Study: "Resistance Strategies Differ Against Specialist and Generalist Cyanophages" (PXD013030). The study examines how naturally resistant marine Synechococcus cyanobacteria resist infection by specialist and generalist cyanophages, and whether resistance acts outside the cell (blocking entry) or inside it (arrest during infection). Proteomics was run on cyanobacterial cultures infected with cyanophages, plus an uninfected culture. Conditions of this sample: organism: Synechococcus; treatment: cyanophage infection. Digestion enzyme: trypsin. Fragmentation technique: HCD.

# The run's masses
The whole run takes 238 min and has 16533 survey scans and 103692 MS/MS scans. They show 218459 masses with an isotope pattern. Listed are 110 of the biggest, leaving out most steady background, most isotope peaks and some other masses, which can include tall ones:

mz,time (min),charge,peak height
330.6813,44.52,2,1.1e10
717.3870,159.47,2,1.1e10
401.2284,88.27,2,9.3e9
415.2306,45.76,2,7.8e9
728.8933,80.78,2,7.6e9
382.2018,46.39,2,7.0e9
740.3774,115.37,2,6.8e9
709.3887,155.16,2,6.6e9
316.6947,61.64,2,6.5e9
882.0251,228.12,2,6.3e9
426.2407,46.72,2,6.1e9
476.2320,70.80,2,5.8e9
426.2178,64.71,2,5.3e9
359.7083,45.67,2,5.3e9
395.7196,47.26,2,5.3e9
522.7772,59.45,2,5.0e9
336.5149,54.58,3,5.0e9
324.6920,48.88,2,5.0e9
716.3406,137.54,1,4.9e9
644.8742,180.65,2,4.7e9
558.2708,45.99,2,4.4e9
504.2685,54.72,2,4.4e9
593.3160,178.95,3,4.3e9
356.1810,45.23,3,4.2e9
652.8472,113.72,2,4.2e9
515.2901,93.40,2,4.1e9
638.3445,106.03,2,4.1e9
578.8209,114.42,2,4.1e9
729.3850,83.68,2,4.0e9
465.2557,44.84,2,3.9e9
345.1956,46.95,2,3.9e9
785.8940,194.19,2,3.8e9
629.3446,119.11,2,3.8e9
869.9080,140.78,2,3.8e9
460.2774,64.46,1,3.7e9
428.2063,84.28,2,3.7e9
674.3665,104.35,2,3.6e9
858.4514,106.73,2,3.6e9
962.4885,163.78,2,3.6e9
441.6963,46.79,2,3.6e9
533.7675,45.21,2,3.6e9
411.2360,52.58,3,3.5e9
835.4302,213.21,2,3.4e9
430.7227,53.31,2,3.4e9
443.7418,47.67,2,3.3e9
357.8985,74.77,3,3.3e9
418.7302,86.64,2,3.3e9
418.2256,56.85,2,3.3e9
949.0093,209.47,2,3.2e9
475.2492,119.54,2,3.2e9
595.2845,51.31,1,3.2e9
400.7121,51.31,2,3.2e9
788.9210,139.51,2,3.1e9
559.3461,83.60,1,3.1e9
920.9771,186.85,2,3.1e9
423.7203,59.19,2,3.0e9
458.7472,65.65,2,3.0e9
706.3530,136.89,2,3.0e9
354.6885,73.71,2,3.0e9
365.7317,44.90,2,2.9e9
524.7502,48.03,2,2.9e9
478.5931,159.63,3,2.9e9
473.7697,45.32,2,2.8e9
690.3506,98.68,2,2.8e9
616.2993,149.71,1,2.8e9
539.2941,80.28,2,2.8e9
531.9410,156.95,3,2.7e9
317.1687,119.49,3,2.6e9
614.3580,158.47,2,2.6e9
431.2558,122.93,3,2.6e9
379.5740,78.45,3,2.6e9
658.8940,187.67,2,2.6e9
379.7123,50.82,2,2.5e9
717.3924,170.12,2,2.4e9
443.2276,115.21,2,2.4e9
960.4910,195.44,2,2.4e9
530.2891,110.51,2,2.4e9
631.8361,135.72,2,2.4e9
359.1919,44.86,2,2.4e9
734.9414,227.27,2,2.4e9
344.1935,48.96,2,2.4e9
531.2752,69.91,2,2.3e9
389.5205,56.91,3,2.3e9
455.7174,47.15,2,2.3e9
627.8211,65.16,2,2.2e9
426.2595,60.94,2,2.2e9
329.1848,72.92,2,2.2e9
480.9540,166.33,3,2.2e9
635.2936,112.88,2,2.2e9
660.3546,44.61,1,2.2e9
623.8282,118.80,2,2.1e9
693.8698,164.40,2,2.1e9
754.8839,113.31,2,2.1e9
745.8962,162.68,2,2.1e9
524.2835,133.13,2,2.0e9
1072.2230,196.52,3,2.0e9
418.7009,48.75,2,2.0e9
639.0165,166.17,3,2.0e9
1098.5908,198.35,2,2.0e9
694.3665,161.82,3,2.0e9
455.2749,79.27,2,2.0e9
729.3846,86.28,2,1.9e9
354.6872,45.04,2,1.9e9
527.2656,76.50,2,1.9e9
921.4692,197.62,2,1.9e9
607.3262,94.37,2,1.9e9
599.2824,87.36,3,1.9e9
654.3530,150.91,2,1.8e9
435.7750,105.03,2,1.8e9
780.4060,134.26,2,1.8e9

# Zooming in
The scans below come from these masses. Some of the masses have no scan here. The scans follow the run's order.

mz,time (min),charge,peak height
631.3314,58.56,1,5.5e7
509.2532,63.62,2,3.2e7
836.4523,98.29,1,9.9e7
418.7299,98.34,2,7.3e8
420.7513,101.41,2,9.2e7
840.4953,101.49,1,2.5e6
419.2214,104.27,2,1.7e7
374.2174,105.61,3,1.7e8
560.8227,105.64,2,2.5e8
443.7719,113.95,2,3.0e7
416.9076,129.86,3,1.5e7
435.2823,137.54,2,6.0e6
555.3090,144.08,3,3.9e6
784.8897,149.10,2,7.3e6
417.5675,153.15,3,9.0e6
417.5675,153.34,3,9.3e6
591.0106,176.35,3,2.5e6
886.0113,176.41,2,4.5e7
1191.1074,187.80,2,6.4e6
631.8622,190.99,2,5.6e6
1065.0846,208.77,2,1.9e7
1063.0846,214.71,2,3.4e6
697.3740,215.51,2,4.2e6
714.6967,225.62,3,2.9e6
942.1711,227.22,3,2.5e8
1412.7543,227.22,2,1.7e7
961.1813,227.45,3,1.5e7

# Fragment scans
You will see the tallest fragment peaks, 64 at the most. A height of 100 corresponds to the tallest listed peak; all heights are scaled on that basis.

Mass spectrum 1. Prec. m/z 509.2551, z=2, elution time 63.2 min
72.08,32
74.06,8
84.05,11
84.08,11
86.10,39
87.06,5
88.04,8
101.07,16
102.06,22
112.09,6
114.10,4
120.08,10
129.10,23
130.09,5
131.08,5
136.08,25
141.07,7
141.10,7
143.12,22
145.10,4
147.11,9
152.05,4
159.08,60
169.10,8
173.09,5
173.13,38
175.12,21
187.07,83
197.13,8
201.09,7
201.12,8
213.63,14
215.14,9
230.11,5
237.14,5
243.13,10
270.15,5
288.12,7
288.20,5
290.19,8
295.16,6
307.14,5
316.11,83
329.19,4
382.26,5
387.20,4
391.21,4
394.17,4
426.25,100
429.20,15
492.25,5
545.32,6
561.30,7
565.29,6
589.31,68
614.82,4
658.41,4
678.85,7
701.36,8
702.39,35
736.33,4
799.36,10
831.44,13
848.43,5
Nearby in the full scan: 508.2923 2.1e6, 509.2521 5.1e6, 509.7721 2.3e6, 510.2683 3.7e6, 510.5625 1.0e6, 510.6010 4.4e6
Proposed sequence: unidentified

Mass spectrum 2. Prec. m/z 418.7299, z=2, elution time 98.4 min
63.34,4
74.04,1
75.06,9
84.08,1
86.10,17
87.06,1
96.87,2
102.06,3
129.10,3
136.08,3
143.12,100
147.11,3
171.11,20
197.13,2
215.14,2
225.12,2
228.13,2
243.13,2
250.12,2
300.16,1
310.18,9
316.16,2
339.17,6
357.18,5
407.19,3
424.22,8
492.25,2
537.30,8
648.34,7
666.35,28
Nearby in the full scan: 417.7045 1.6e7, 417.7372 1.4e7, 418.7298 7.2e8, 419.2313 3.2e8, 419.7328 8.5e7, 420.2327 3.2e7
Proposed sequence: GIELNYK (prob. 0.95)
Peak annotations:
ion	m/z
imm K-NH3	84.08
imm L/I	86.10
imm N	87.06
imm E	102.06
y1-H2O	129.10
imm Y	136.08
a2	143.12
y1	147.11
b2	171.11
int(IE-CO)	215.14
int(IE-H2O)	225.12
int(LN)	228.13
int(IE)	243.13
b3	300.16
y2	310.18
int(ELN-H2O)	339.17
int(ELN)	357.18
y3-NH3	407.19
y3	424.22
y4	537.30
y5-H2O	648.34
y5	666.35

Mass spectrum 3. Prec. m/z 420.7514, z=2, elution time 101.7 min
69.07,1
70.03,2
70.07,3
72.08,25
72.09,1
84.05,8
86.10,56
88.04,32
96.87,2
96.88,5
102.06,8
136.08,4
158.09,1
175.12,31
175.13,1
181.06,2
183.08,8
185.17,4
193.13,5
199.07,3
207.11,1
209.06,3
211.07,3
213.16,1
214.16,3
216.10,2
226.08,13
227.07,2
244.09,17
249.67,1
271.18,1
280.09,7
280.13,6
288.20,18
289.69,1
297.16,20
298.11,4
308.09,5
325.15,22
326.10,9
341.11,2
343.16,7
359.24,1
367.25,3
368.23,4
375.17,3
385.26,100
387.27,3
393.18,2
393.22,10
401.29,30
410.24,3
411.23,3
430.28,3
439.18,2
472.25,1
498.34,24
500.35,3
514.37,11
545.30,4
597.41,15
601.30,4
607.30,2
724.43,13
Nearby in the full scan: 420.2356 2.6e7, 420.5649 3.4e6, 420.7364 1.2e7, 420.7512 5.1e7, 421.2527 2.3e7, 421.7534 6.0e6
Proposed sequence: ENVIPLR (prob. 0.99)
Peak annotations:
ion	m/z
imm P	70.07
imm V	72.08
imm E-H2O	84.05
imm L/I	86.10
a1	102.06
y1-NH3	158.09
y1	175.12
int(VI-CO)	185.17
int(VI)	213.16
a2	216.10
b2-H2O	226.08
b2-NH3	227.07
b2	244.09
y4++	249.67
y2-NH3	271.18
y2	288.20
b3-H2O	325.15
b3	343.16
y3-H2O	367.25
y3-NH3	368.23
y3	385.26
y4	498.34
y5	597.41

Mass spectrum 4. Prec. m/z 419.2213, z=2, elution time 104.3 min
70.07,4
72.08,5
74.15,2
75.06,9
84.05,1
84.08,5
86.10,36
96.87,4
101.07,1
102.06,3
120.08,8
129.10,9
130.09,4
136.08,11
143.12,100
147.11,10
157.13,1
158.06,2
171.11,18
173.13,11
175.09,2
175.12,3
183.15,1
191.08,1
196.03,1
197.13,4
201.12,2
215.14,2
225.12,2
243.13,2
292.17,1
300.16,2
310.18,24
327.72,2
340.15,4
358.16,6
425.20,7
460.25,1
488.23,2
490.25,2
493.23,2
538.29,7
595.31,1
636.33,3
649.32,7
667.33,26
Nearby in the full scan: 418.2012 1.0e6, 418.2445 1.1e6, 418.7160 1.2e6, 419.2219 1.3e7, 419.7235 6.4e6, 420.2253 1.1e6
Compared with scan 2, this peptide measures about 0.98 Da heavier. Shared peaks include that scan's b2, b3, y1 and y2. Moved by the same mass: that scan's y3 to 425.20, y4 to 538.29, y5 to 667.33.
Proposed sequence: GIELN(+0.98)YK (prob. 0.99)
Peak annotations:
ion	m/z
imm E-H2O	84.05
imm K-NH3	84.08
imm L/I	86.10
imm E	102.06
y1-H2O	129.10
y1-NH3	130.09
imm Y	136.08
a2	143.12
y1	147.11
b2	171.11
int(IE-CO)	215.14
int(IE-H2O)	225.12
int(IE)	243.13
y2-H2O	292.17
b3	300.16
y2	310.18
int(ELN(+0.98)-H2O)	340.15
int(ELN(+0.98))	358.16
y3	425.20
y4	538.29
y5-H2O	649.32
y5	667.33

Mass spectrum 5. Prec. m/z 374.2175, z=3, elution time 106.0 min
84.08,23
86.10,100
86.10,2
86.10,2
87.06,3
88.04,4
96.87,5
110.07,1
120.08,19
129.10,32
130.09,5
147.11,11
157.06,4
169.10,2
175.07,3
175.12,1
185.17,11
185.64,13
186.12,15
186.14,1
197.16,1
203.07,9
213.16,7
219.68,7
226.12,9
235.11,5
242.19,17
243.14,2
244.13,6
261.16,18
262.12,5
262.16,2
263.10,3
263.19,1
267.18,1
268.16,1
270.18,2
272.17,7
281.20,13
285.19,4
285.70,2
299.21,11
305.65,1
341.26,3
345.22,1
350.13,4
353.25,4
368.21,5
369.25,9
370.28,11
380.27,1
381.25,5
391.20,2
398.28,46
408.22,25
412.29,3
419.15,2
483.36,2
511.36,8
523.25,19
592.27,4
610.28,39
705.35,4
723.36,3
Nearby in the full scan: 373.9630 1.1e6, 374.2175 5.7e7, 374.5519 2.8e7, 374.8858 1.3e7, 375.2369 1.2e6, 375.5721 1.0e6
Proposed sequence: GKLVLSDFNK (prob. 0.99)
Peak annotations:
ion	m/z
imm K-NH3	84.08
imm L/I	86.10
imm N	87.06
imm D	88.04
imm F	120.08
y1-H2O	129.10
y1-NH3	130.09
y1	147.11
b2-NH3	169.10
int(SD-CO)	175.07
int(LV-CO)	185.17
b2	186.12
int(SD)	203.07
int(LV)	213.16
int(DF-CO)	235.11
int(KL)	242.19
y2-H2O	243.14
y2-NH3	244.13
y2	261.16
int(FN)	262.12
int(DF)	263.10
b3-H2O	281.20
b3	299.21
y5++	305.65
int(KLV)	341.26
int(SDF)	350.13
parent-H2O+++	368.21
a4	370.28
b4-H2O	380.27
b4-NH3	381.25
y3-NH3	391.20
b4	398.28
y3	408.22
a5	483.36
b5	511.36
y4	523.25
y5-H2O	592.27
y5	610.28
y6-H2O	705.35
y6	723.36

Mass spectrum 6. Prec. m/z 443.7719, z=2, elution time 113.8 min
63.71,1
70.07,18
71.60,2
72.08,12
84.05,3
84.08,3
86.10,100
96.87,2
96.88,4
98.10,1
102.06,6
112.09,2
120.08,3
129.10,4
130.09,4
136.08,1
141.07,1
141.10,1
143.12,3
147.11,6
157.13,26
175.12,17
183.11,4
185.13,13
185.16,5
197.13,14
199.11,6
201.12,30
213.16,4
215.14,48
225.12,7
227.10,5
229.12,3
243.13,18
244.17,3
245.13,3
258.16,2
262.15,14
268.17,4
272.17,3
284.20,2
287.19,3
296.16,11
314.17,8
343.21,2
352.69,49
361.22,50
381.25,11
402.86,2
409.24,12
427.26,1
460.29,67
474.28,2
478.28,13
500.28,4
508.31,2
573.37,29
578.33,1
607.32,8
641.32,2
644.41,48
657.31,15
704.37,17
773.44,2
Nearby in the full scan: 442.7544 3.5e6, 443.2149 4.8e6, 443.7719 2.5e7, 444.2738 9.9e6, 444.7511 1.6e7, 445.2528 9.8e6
Proposed sequence: ELALVVSR (prob. 0.99)
Peak annotations:
ion	m/z
imm V	72.08
imm E-H2O	84.05
imm L/I	86.10
a1	102.06
imm R-NH3	112.09
int(LA-CO)	157.13
y1	175.12
int(LA)	185.13
int(LV-CO)	185.16
int(LV)	213.16
a2	215.14
b2-H2O	225.12
b2	243.13
y2-NH3	245.13
y2	262.15
int(ALV)	284.20
y5++	287.19
b3-H2O	296.16
b3	314.17
y3-H2O	343.21
y3	361.22
b4-H2O	409.24
b4	427.26
y4	460.29
b5-H2O	508.31
y5	573.37
y6	644.41

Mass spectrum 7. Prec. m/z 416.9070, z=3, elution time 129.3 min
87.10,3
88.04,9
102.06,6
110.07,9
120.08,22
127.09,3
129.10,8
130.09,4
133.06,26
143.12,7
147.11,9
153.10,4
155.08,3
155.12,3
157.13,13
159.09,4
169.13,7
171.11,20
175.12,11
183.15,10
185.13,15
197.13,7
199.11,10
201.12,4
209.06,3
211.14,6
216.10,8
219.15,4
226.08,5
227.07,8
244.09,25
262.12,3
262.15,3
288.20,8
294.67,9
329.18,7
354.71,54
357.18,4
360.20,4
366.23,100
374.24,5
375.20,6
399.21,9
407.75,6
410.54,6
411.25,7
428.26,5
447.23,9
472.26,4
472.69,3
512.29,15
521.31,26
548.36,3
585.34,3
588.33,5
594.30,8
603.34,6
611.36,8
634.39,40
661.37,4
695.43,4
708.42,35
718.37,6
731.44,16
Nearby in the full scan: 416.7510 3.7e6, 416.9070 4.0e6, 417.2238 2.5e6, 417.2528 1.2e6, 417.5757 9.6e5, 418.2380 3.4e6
Proposed sequence: DQLALPVIHSR (prob. 0.99)
Peak annotations:
ion	m/z
a1	88.04
imm H	110.07
y1	175.12
a2	216.10
b2-H2O	226.08
b2-NH3	227.07
b2	244.09
y2	262.15
a3	329.18
y6++	354.71
b3	357.18
y3	399.21
y7++	411.25
y4	512.29
y5	611.36
y6	708.42
Another precursor seems to contribute: TPLFNIK, charge 2, m/z 416.75; its peaks: y1 147.11, b2 199.11, y3 374.24, y4 521.31, y5 634.39, y6 731.44

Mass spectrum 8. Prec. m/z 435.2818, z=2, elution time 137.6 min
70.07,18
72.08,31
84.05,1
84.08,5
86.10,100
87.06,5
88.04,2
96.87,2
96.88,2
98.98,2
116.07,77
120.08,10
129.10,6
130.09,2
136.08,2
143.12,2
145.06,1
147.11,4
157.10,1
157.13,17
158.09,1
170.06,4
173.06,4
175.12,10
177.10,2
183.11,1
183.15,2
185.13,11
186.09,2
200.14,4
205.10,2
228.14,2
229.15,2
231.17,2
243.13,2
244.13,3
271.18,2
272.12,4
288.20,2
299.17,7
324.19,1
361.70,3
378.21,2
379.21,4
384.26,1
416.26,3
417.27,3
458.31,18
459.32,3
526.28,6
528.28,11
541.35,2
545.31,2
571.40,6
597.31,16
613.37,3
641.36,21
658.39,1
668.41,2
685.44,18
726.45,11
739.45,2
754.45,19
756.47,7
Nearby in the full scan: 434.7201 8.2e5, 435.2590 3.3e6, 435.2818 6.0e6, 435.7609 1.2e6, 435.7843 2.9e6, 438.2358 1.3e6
Proposed sequence: LANLGLLR (prob. 0.99)
Peak annotations:
ion	m/z
imm L/I	86.10
imm N	87.06
a2	157.13
y1-NH3	158.09
y1	175.12
b2	185.13
a3	271.18
y2	288.20
b3	299.17
y3-NH3	384.26
y4	458.31
y5	571.40
y6-NH3	668.41
y6	685.44
y7-NH3	739.45
y7	756.47

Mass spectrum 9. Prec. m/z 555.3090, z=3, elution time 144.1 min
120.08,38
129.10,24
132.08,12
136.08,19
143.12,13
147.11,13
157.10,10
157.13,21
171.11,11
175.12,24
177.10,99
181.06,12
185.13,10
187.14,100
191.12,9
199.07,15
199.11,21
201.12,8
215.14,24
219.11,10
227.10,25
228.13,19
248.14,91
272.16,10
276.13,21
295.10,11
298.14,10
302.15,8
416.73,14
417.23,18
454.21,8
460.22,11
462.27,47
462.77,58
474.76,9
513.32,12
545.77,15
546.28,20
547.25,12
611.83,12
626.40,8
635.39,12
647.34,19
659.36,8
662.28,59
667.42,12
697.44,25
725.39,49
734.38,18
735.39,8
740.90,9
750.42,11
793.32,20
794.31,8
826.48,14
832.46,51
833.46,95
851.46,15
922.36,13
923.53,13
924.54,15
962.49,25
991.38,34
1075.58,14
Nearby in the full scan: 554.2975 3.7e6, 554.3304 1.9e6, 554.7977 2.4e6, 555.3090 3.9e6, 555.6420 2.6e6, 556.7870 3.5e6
Proposed sequence: TLGVAFIEVNSETRK (prob. 0.99)
Peak annotations:
ion	m/z
imm F	120.08
y1-H2O	129.10
y1	147.11
a2	187.14
b2	215.14
int(GVA)	228.13
b3	272.16
y7++	417.23
y10++	611.83
y11++	647.34
y13++	725.39
y6	734.38
parent++	832.46
y7	833.46
y8	962.49
y9	1075.58
Another precursor seems to contribute: ALPEALLQPR, charge 2, m/z 554.33; its peaks: y1 175.12, b2 185.13, y4 513.32, y5 626.40, y6 697.44, y7 826.48, y8 923.53

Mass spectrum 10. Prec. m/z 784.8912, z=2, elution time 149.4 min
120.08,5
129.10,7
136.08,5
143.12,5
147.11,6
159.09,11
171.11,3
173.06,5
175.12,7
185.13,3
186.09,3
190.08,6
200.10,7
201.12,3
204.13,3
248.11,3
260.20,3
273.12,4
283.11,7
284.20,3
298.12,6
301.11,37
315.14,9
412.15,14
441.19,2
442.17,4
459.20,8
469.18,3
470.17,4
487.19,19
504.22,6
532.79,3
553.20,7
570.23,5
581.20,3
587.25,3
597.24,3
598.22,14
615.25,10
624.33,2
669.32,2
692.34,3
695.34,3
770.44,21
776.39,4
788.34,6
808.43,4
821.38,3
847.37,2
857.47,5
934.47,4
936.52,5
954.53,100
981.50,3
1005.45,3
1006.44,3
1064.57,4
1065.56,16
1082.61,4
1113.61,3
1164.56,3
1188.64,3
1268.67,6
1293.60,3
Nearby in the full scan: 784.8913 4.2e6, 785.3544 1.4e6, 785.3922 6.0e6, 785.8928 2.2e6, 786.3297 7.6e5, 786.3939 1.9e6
Proposed sequence: no reliable match

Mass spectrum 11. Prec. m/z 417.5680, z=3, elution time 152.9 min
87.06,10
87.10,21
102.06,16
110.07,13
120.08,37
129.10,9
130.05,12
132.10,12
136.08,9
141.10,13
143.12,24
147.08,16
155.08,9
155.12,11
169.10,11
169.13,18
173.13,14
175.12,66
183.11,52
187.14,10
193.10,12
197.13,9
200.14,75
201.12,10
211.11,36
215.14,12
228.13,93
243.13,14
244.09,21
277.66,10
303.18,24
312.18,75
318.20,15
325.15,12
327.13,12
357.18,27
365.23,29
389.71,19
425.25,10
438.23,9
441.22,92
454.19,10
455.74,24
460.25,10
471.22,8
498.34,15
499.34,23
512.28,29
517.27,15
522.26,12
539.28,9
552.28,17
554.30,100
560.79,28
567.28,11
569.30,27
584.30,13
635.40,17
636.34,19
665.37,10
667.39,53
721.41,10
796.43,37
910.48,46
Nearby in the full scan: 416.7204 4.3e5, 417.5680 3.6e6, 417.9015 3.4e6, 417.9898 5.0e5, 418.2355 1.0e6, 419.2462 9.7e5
Proposed sequence: IAQAAELLEHR (prob. 0.99)
Peak annotations:
ion	m/z
imm E	102.06
imm H	110.07
y1	175.12
y4++	277.66
y2	312.18
y6-H2O++	389.71
b5-NH3	438.23
y3	441.22
y4	554.30
y10-NH3++	560.79
b6-NH3	567.28
y10++	569.30
b6	584.30
y5	667.39
y6	796.43

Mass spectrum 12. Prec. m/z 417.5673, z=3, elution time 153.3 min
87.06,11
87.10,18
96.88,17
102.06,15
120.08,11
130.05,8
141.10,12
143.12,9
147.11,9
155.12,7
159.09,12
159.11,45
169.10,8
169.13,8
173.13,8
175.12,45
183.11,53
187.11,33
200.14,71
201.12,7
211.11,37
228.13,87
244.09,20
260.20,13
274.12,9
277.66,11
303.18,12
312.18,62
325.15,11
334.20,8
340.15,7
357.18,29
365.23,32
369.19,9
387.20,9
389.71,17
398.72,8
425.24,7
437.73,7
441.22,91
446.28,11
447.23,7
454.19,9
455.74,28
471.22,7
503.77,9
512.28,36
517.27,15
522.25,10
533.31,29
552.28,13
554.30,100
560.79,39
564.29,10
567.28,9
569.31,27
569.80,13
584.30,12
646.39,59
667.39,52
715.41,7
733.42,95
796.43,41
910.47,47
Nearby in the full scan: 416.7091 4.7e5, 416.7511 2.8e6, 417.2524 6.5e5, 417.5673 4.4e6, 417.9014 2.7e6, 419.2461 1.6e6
The same precursor as scan 11 and at about the same time. Recurring here: scan 11's y1, y2, y3, y4, y4++, y5, y6 and y10++.
Proposed sequence: IAQAAELLEHR (prob. 0.99)
Peak annotations:
ion	m/z
imm E	102.06
y1	175.12
y4++	277.66
y2	312.18
y5++	334.20
y6-H2O++	389.71
y6++	398.72
y3	441.22
y4	554.30
y10-NH3++	560.79
b6-NH3	567.28
y10++	569.31
b6	584.30
y5	667.39
y6	796.43

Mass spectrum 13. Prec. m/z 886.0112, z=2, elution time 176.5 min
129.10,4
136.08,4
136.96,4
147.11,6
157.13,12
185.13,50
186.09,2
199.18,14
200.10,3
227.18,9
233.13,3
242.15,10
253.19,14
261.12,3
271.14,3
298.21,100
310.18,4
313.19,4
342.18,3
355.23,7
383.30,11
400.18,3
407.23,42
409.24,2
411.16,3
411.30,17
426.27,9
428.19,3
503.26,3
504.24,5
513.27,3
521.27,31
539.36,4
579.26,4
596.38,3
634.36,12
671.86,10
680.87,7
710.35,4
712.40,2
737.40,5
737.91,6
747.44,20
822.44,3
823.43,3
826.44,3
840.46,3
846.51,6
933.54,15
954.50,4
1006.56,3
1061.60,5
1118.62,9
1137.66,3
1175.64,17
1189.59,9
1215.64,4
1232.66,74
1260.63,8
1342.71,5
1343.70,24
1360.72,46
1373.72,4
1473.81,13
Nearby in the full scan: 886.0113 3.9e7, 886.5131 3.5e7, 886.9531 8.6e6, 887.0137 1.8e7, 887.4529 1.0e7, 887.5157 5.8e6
Proposed sequence: ALLIQGGGQSVLLNPYK (prob. 0.99)
Peak annotations:
ion	m/z
y1-H2O	129.10
imm Y	136.08
y1	147.11
a2	157.13
b2	185.13
int(QG)	186.09
int(LL-CO)	199.18
int(LL)	227.18
int(PY-CO)	233.13
int(IQ)	242.15
int(PY)	261.12
b3	298.21
y2	310.18
int(LIQ)	355.23
a4	383.30
y3	407.23
b4	411.30
y4-H2O	503.26
y4-NH3	504.24
y4	521.27
b5	539.36
b6	596.38
y5	634.36
y13-H2O++	671.86
y13++	680.87
y14++	737.40
y14++ isotope	737.91
y6	747.44
y7	846.51
y8	933.54
b11-H2O	1006.56
y9	1061.60
y10	1118.62
b12	1137.66
y11	1175.64
y12-NH3	1215.64
y12	1232.66
y13-H2O	1342.71
y13-NH3	1343.70
y13	1360.72
y14	1473.81

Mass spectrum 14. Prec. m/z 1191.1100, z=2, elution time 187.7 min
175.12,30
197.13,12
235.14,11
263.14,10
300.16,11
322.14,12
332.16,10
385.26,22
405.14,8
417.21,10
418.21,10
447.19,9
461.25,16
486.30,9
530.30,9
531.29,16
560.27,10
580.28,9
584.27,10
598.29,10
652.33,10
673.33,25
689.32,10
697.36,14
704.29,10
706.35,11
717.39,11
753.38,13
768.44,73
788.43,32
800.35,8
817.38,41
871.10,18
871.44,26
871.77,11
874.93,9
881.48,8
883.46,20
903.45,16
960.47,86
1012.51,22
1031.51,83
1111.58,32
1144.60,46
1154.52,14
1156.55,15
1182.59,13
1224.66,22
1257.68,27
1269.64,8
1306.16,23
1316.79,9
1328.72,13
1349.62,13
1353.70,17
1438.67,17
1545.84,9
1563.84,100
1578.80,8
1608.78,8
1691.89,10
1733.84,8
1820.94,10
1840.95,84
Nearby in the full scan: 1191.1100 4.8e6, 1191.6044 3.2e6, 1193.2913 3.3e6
Proposed sequence: none found

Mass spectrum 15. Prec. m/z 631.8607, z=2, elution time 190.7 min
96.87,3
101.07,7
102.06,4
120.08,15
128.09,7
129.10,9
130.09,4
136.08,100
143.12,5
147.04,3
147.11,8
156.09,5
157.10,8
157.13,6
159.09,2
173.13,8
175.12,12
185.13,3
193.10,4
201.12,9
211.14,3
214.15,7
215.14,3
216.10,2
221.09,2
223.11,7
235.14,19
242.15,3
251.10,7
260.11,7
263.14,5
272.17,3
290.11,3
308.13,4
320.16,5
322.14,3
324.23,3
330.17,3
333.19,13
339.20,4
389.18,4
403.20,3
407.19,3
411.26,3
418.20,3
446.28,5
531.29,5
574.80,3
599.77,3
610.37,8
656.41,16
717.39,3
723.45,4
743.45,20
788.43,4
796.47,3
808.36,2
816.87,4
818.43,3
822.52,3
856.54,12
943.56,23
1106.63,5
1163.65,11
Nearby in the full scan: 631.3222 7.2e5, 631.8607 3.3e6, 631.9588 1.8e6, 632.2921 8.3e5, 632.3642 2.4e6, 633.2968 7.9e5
Proposed sequence: unidentified

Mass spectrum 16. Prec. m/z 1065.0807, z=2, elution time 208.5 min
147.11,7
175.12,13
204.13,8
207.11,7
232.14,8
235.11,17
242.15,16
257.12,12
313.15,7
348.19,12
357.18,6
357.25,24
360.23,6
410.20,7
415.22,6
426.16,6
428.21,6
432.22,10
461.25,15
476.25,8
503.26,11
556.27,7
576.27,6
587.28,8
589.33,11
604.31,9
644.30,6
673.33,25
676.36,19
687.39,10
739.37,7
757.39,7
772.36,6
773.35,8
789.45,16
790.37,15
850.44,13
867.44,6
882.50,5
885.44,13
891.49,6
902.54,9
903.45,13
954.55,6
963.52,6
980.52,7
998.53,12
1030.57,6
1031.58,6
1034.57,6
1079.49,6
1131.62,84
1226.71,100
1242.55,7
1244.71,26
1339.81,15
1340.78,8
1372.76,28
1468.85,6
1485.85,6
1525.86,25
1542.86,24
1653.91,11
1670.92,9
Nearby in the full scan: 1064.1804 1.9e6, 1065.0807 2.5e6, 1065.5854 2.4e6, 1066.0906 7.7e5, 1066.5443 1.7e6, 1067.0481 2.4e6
Proposed sequence: GSSVQQGLQLPAIYALAAEGR (prob. 0.90)
Peak annotations:
ion	m/z
y1	175.12
int(YA-CO)	207.11
y2	232.14
int(YA)	235.11
int(LQ)	242.15
int(QQ)	257.12
b4-H2O	313.15
int(AIY)	348.19
y4	432.22
y5	503.26
b6	587.28
b7	644.30
y7	687.39
b8-H2O	739.37
b8	757.39
y8	850.44
b9-H2O	867.44
b9	885.44
y9	963.52
b10-H2O	980.52
b10	998.53
y10	1034.57
y11	1131.62
y12	1244.71
y13	1372.76
y14	1485.85
y15	1542.86
y16-NH3	1653.91
y16	1670.92

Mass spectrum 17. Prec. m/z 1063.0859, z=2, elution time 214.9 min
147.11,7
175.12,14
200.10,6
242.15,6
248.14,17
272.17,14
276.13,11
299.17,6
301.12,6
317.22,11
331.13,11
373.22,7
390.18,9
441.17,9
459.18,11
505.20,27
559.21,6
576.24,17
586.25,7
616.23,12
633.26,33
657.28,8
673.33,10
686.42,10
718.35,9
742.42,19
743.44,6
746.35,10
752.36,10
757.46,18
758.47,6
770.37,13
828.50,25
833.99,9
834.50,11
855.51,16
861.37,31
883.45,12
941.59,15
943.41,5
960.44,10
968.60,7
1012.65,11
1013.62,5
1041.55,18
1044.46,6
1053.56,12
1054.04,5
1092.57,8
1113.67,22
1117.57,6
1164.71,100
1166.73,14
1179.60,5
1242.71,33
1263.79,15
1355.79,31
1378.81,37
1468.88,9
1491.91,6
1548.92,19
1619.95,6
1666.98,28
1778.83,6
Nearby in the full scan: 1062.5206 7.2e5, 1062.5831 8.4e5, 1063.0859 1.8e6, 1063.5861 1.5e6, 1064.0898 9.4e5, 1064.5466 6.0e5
Proposed sequence: GAAGSDPTLLETALAAQQLGLK (prob. 0.99)
Peak annotations:
ion	m/z
y1	147.11
b3	200.10
int(QLG)	299.17
y3	317.22
int(AGSD)	331.13
b6-H2O	441.17
b6	459.18
b8	657.28
y6	686.42
b9-H2O	752.36
y7	757.46
b9	770.37
y8	828.50
y16++	833.99
y16++ isotope	834.50
b10	883.45
y9	941.59
y11	1113.67
y12	1242.71
y13	1355.79
y14	1468.88
y16	1666.98

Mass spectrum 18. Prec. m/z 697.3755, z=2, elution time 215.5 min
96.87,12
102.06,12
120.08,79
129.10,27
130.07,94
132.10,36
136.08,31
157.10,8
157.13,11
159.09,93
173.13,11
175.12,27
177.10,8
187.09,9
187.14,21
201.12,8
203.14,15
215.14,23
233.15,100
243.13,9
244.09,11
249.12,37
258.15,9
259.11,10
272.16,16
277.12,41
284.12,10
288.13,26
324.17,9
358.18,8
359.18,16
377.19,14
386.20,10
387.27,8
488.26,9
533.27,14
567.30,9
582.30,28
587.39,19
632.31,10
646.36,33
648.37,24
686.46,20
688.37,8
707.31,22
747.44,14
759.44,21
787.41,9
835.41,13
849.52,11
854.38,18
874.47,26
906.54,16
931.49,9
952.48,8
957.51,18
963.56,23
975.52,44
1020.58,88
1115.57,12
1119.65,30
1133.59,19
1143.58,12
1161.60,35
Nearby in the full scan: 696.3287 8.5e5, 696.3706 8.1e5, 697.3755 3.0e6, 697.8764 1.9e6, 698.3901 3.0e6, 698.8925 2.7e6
Proposed sequence: KEGAFILDTWTL (prob. 0.99)
Peak annotations:
ion	m/z
imm E	102.06
imm F	120.08
y1	132.10
imm W	159.09
y2-H2O	215.14
y2	233.15
b2	258.15
b4	386.20
b9++	488.26
b5	533.27
b6	646.36
b7	759.44
b8	874.47
b9-H2O	957.51
b9	975.52
b10-H2O	1143.58
b10	1161.60

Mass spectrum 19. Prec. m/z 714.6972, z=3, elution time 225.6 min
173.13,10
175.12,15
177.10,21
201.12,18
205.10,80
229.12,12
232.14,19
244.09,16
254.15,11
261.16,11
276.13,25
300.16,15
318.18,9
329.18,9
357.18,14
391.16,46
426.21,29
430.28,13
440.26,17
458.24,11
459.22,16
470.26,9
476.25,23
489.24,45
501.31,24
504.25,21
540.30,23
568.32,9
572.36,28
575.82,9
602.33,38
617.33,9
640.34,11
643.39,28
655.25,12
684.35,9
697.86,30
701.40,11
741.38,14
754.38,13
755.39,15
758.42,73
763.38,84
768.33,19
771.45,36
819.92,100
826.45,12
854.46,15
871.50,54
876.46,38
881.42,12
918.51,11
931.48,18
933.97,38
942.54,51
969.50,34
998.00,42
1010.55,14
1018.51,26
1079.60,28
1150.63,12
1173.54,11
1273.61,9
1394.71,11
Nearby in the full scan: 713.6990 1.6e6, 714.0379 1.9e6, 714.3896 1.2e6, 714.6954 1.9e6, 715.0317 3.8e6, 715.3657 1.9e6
Proposed sequence: FGADLLMDEAHALGVLGAEGR (prob. 0.99)
Peak annotations:
ion	m/z
y1	175.12
a2	177.10
int(DL-CO)	201.12
b2	205.10
int(DL)	229.12
y2	232.14
int(GAD)	244.09
b3	276.13
int(ADL)	300.16
int(GADL)	357.18
b4	391.16
a5	476.25
y5	489.24
b5	504.25
y11++	540.30
y12++	575.82
y6	602.33
b6	617.33
y13++	640.34
y14++	697.86
y7	701.40
y8	758.42
y15++	763.38
y16++	819.92
y9	871.50
y17++	876.46
y18++	933.97
y10	942.54
y19++	969.50
y20++	998.00
y11	1079.60
y12	1150.63
y14	1394.71
Another precursor seems to contribute: LAQEEGLLVGISC(+57.02)GAAAAAAIR, charge 3, m/z 714.39; its peaks: y4 430.28, y5 501.31, y7 643.39, b7 741.38, y9 771.45, b8 854.46, y10 931.48, b10 1010.55, y11 1018.51

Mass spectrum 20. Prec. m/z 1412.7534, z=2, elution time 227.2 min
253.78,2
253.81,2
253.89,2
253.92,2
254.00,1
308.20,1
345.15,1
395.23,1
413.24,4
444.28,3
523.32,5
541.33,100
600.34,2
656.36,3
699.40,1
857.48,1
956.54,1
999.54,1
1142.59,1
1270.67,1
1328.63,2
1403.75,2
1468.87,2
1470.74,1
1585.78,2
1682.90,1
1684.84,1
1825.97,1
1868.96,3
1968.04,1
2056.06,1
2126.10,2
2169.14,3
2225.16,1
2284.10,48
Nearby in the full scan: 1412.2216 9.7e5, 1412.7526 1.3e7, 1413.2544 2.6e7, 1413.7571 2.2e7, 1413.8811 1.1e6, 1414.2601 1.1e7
Proposed sequence: LTASQVVSAVGEVLAERDTEIDPPLSK (prob. 0.90)
Peak annotations:
ion	m/z
int(PPL)	308.20
int(PPLS)	395.23
int(EVLA)	413.24
y4	444.28
y5-H2O	523.32
y5	541.33
b6	600.34
y6	656.36
b7	699.40
b9	857.48
b10	956.54
y9	999.54
y11	1270.67
parent-H2O++	1403.75
y13	1470.74
y15	1682.90
b18	1825.97
y17	1868.96
y18	1968.04
b20	2056.06
y20	2126.10
b21	2169.14
y21	2225.16

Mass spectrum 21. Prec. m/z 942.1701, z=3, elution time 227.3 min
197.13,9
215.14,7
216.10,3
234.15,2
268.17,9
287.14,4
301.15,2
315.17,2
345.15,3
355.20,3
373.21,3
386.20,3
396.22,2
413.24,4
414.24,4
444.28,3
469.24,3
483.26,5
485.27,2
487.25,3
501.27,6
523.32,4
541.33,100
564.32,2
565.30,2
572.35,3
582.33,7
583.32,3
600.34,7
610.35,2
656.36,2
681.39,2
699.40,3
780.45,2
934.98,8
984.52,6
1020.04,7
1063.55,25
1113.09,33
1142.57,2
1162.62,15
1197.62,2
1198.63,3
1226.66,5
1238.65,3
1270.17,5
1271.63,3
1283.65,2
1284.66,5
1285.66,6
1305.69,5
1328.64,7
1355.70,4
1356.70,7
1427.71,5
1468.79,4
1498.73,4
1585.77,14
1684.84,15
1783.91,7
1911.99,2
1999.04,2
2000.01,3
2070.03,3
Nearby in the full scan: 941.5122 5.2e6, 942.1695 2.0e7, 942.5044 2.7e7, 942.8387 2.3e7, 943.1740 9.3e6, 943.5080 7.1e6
Same neutral mass as scan 20, at another charge and at about the same time. The peaks in common include that scan's b6, b7, y4, y5 and y6.
Proposed sequence: LTASQVVSAVGEVLAERDTEIDPPLSK (prob. 0.99)
Peak annotations:
ion	m/z
b2-H2O	197.13
b2	215.14
int(SQ)	216.10
y2	234.15
b3-H2O	268.17
int(ASQ)	287.14
int(SQV)	315.17
b4-H2O	355.20
b4	373.21
int(EVLA)	413.24
int(SQVV)	414.24
y4	444.28
b5-H2O	483.26
b5	501.27
y5-H2O	523.32
y5	541.33
b6-H2O	582.33
b6	600.34
y6	656.36
b7-H2O	681.39
b7	699.40
y17++	934.98
y18++	984.52
y19++	1020.04
y20++	1063.55
y21++	1113.09
y22++	1162.62
y23++	1226.66
y24++	1270.17
y25++	1305.69

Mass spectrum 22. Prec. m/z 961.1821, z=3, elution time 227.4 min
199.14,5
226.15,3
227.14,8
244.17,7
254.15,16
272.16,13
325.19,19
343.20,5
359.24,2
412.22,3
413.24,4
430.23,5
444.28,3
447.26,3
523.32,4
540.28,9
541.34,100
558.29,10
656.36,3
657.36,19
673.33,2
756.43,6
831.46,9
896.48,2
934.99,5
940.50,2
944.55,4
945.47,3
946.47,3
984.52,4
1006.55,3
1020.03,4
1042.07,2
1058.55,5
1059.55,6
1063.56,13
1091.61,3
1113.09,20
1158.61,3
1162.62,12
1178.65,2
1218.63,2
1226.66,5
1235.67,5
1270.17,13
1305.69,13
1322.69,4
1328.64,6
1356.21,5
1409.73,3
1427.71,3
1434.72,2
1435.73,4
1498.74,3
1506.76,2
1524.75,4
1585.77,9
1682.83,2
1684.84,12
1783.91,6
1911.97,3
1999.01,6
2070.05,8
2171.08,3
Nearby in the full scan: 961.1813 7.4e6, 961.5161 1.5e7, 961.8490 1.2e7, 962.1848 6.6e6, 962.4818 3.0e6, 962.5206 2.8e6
Against scan 20, this peptide measures about 57.03 Da heavier. The peaks in common include scan 20's y4, y5 and y6. Moved by the same mass: that scan's b6 to 657.36, b7 to 756.43.
Proposed sequence: (+57.02)-LTASQVVSAVGEVLAERDTEIDPPLSK (prob. 0.90)
Peak annotations:
ion	m/z
int(VV)	199.14
a2	244.17
b2-H2O	254.15
b2	272.16
b3-H2O	325.19
b3	343.20
b4-H2O	412.22
int(EVLA)	413.24
b4	430.23
y4	444.28
y5-H2O	523.32
b5-H2O	540.28
y5	541.34
b5	558.29
y6	656.36
b6	657.36
b7	756.43
b9-H2O	896.48
y17++	934.99
y18++	984.52
y19++	1020.03
y20++	1063.56
y21++	1113.09
y22++	1162.62
y23++	1226.66
y24++	1270.17
y25++	1305.69
y26++	1356.21

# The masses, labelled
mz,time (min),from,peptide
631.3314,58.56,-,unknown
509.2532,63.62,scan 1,unknown
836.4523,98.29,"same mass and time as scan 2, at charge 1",GIELNYK
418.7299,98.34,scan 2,GIELNYK
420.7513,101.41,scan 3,ENVIPLR
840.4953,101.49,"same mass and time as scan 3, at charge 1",ENVIPLR
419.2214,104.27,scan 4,GIELN(+0.98)YK
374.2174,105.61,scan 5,GKLVLSDFNK
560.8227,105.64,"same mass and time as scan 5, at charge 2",GKLVLSDFNK
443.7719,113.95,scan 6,ELALVVSR
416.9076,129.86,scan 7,DQLALPVIHSR
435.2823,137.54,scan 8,LANLGLLR
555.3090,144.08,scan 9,TLGVAFIEVNSETRK
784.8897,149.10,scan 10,unknown
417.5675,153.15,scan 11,IAQAAELLEHR
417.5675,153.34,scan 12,IAQAAELLEHR
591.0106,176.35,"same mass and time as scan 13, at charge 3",ALLIQGGGQSVLLNPYK
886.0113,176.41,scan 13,ALLIQGGGQSVLLNPYK
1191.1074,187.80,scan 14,unknown
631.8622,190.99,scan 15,unknown
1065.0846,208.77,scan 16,GSSVQQGLQLPAIYALAAEGR
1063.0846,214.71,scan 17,GAAGSDPTLLETALAAQQLGLK
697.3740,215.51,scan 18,KEGAFILDTWTL
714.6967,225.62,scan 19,FGADLLMDEAHALGVLGAEGR
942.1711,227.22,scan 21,LTASQVVSAVGEVLAERDTEIDPPLSK
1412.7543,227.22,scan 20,LTASQVVSAVGEVLAERDTEIDPPLSK
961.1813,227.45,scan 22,(+57.02)-LTASQVVSAVGEVLAERDTEIDPPLSK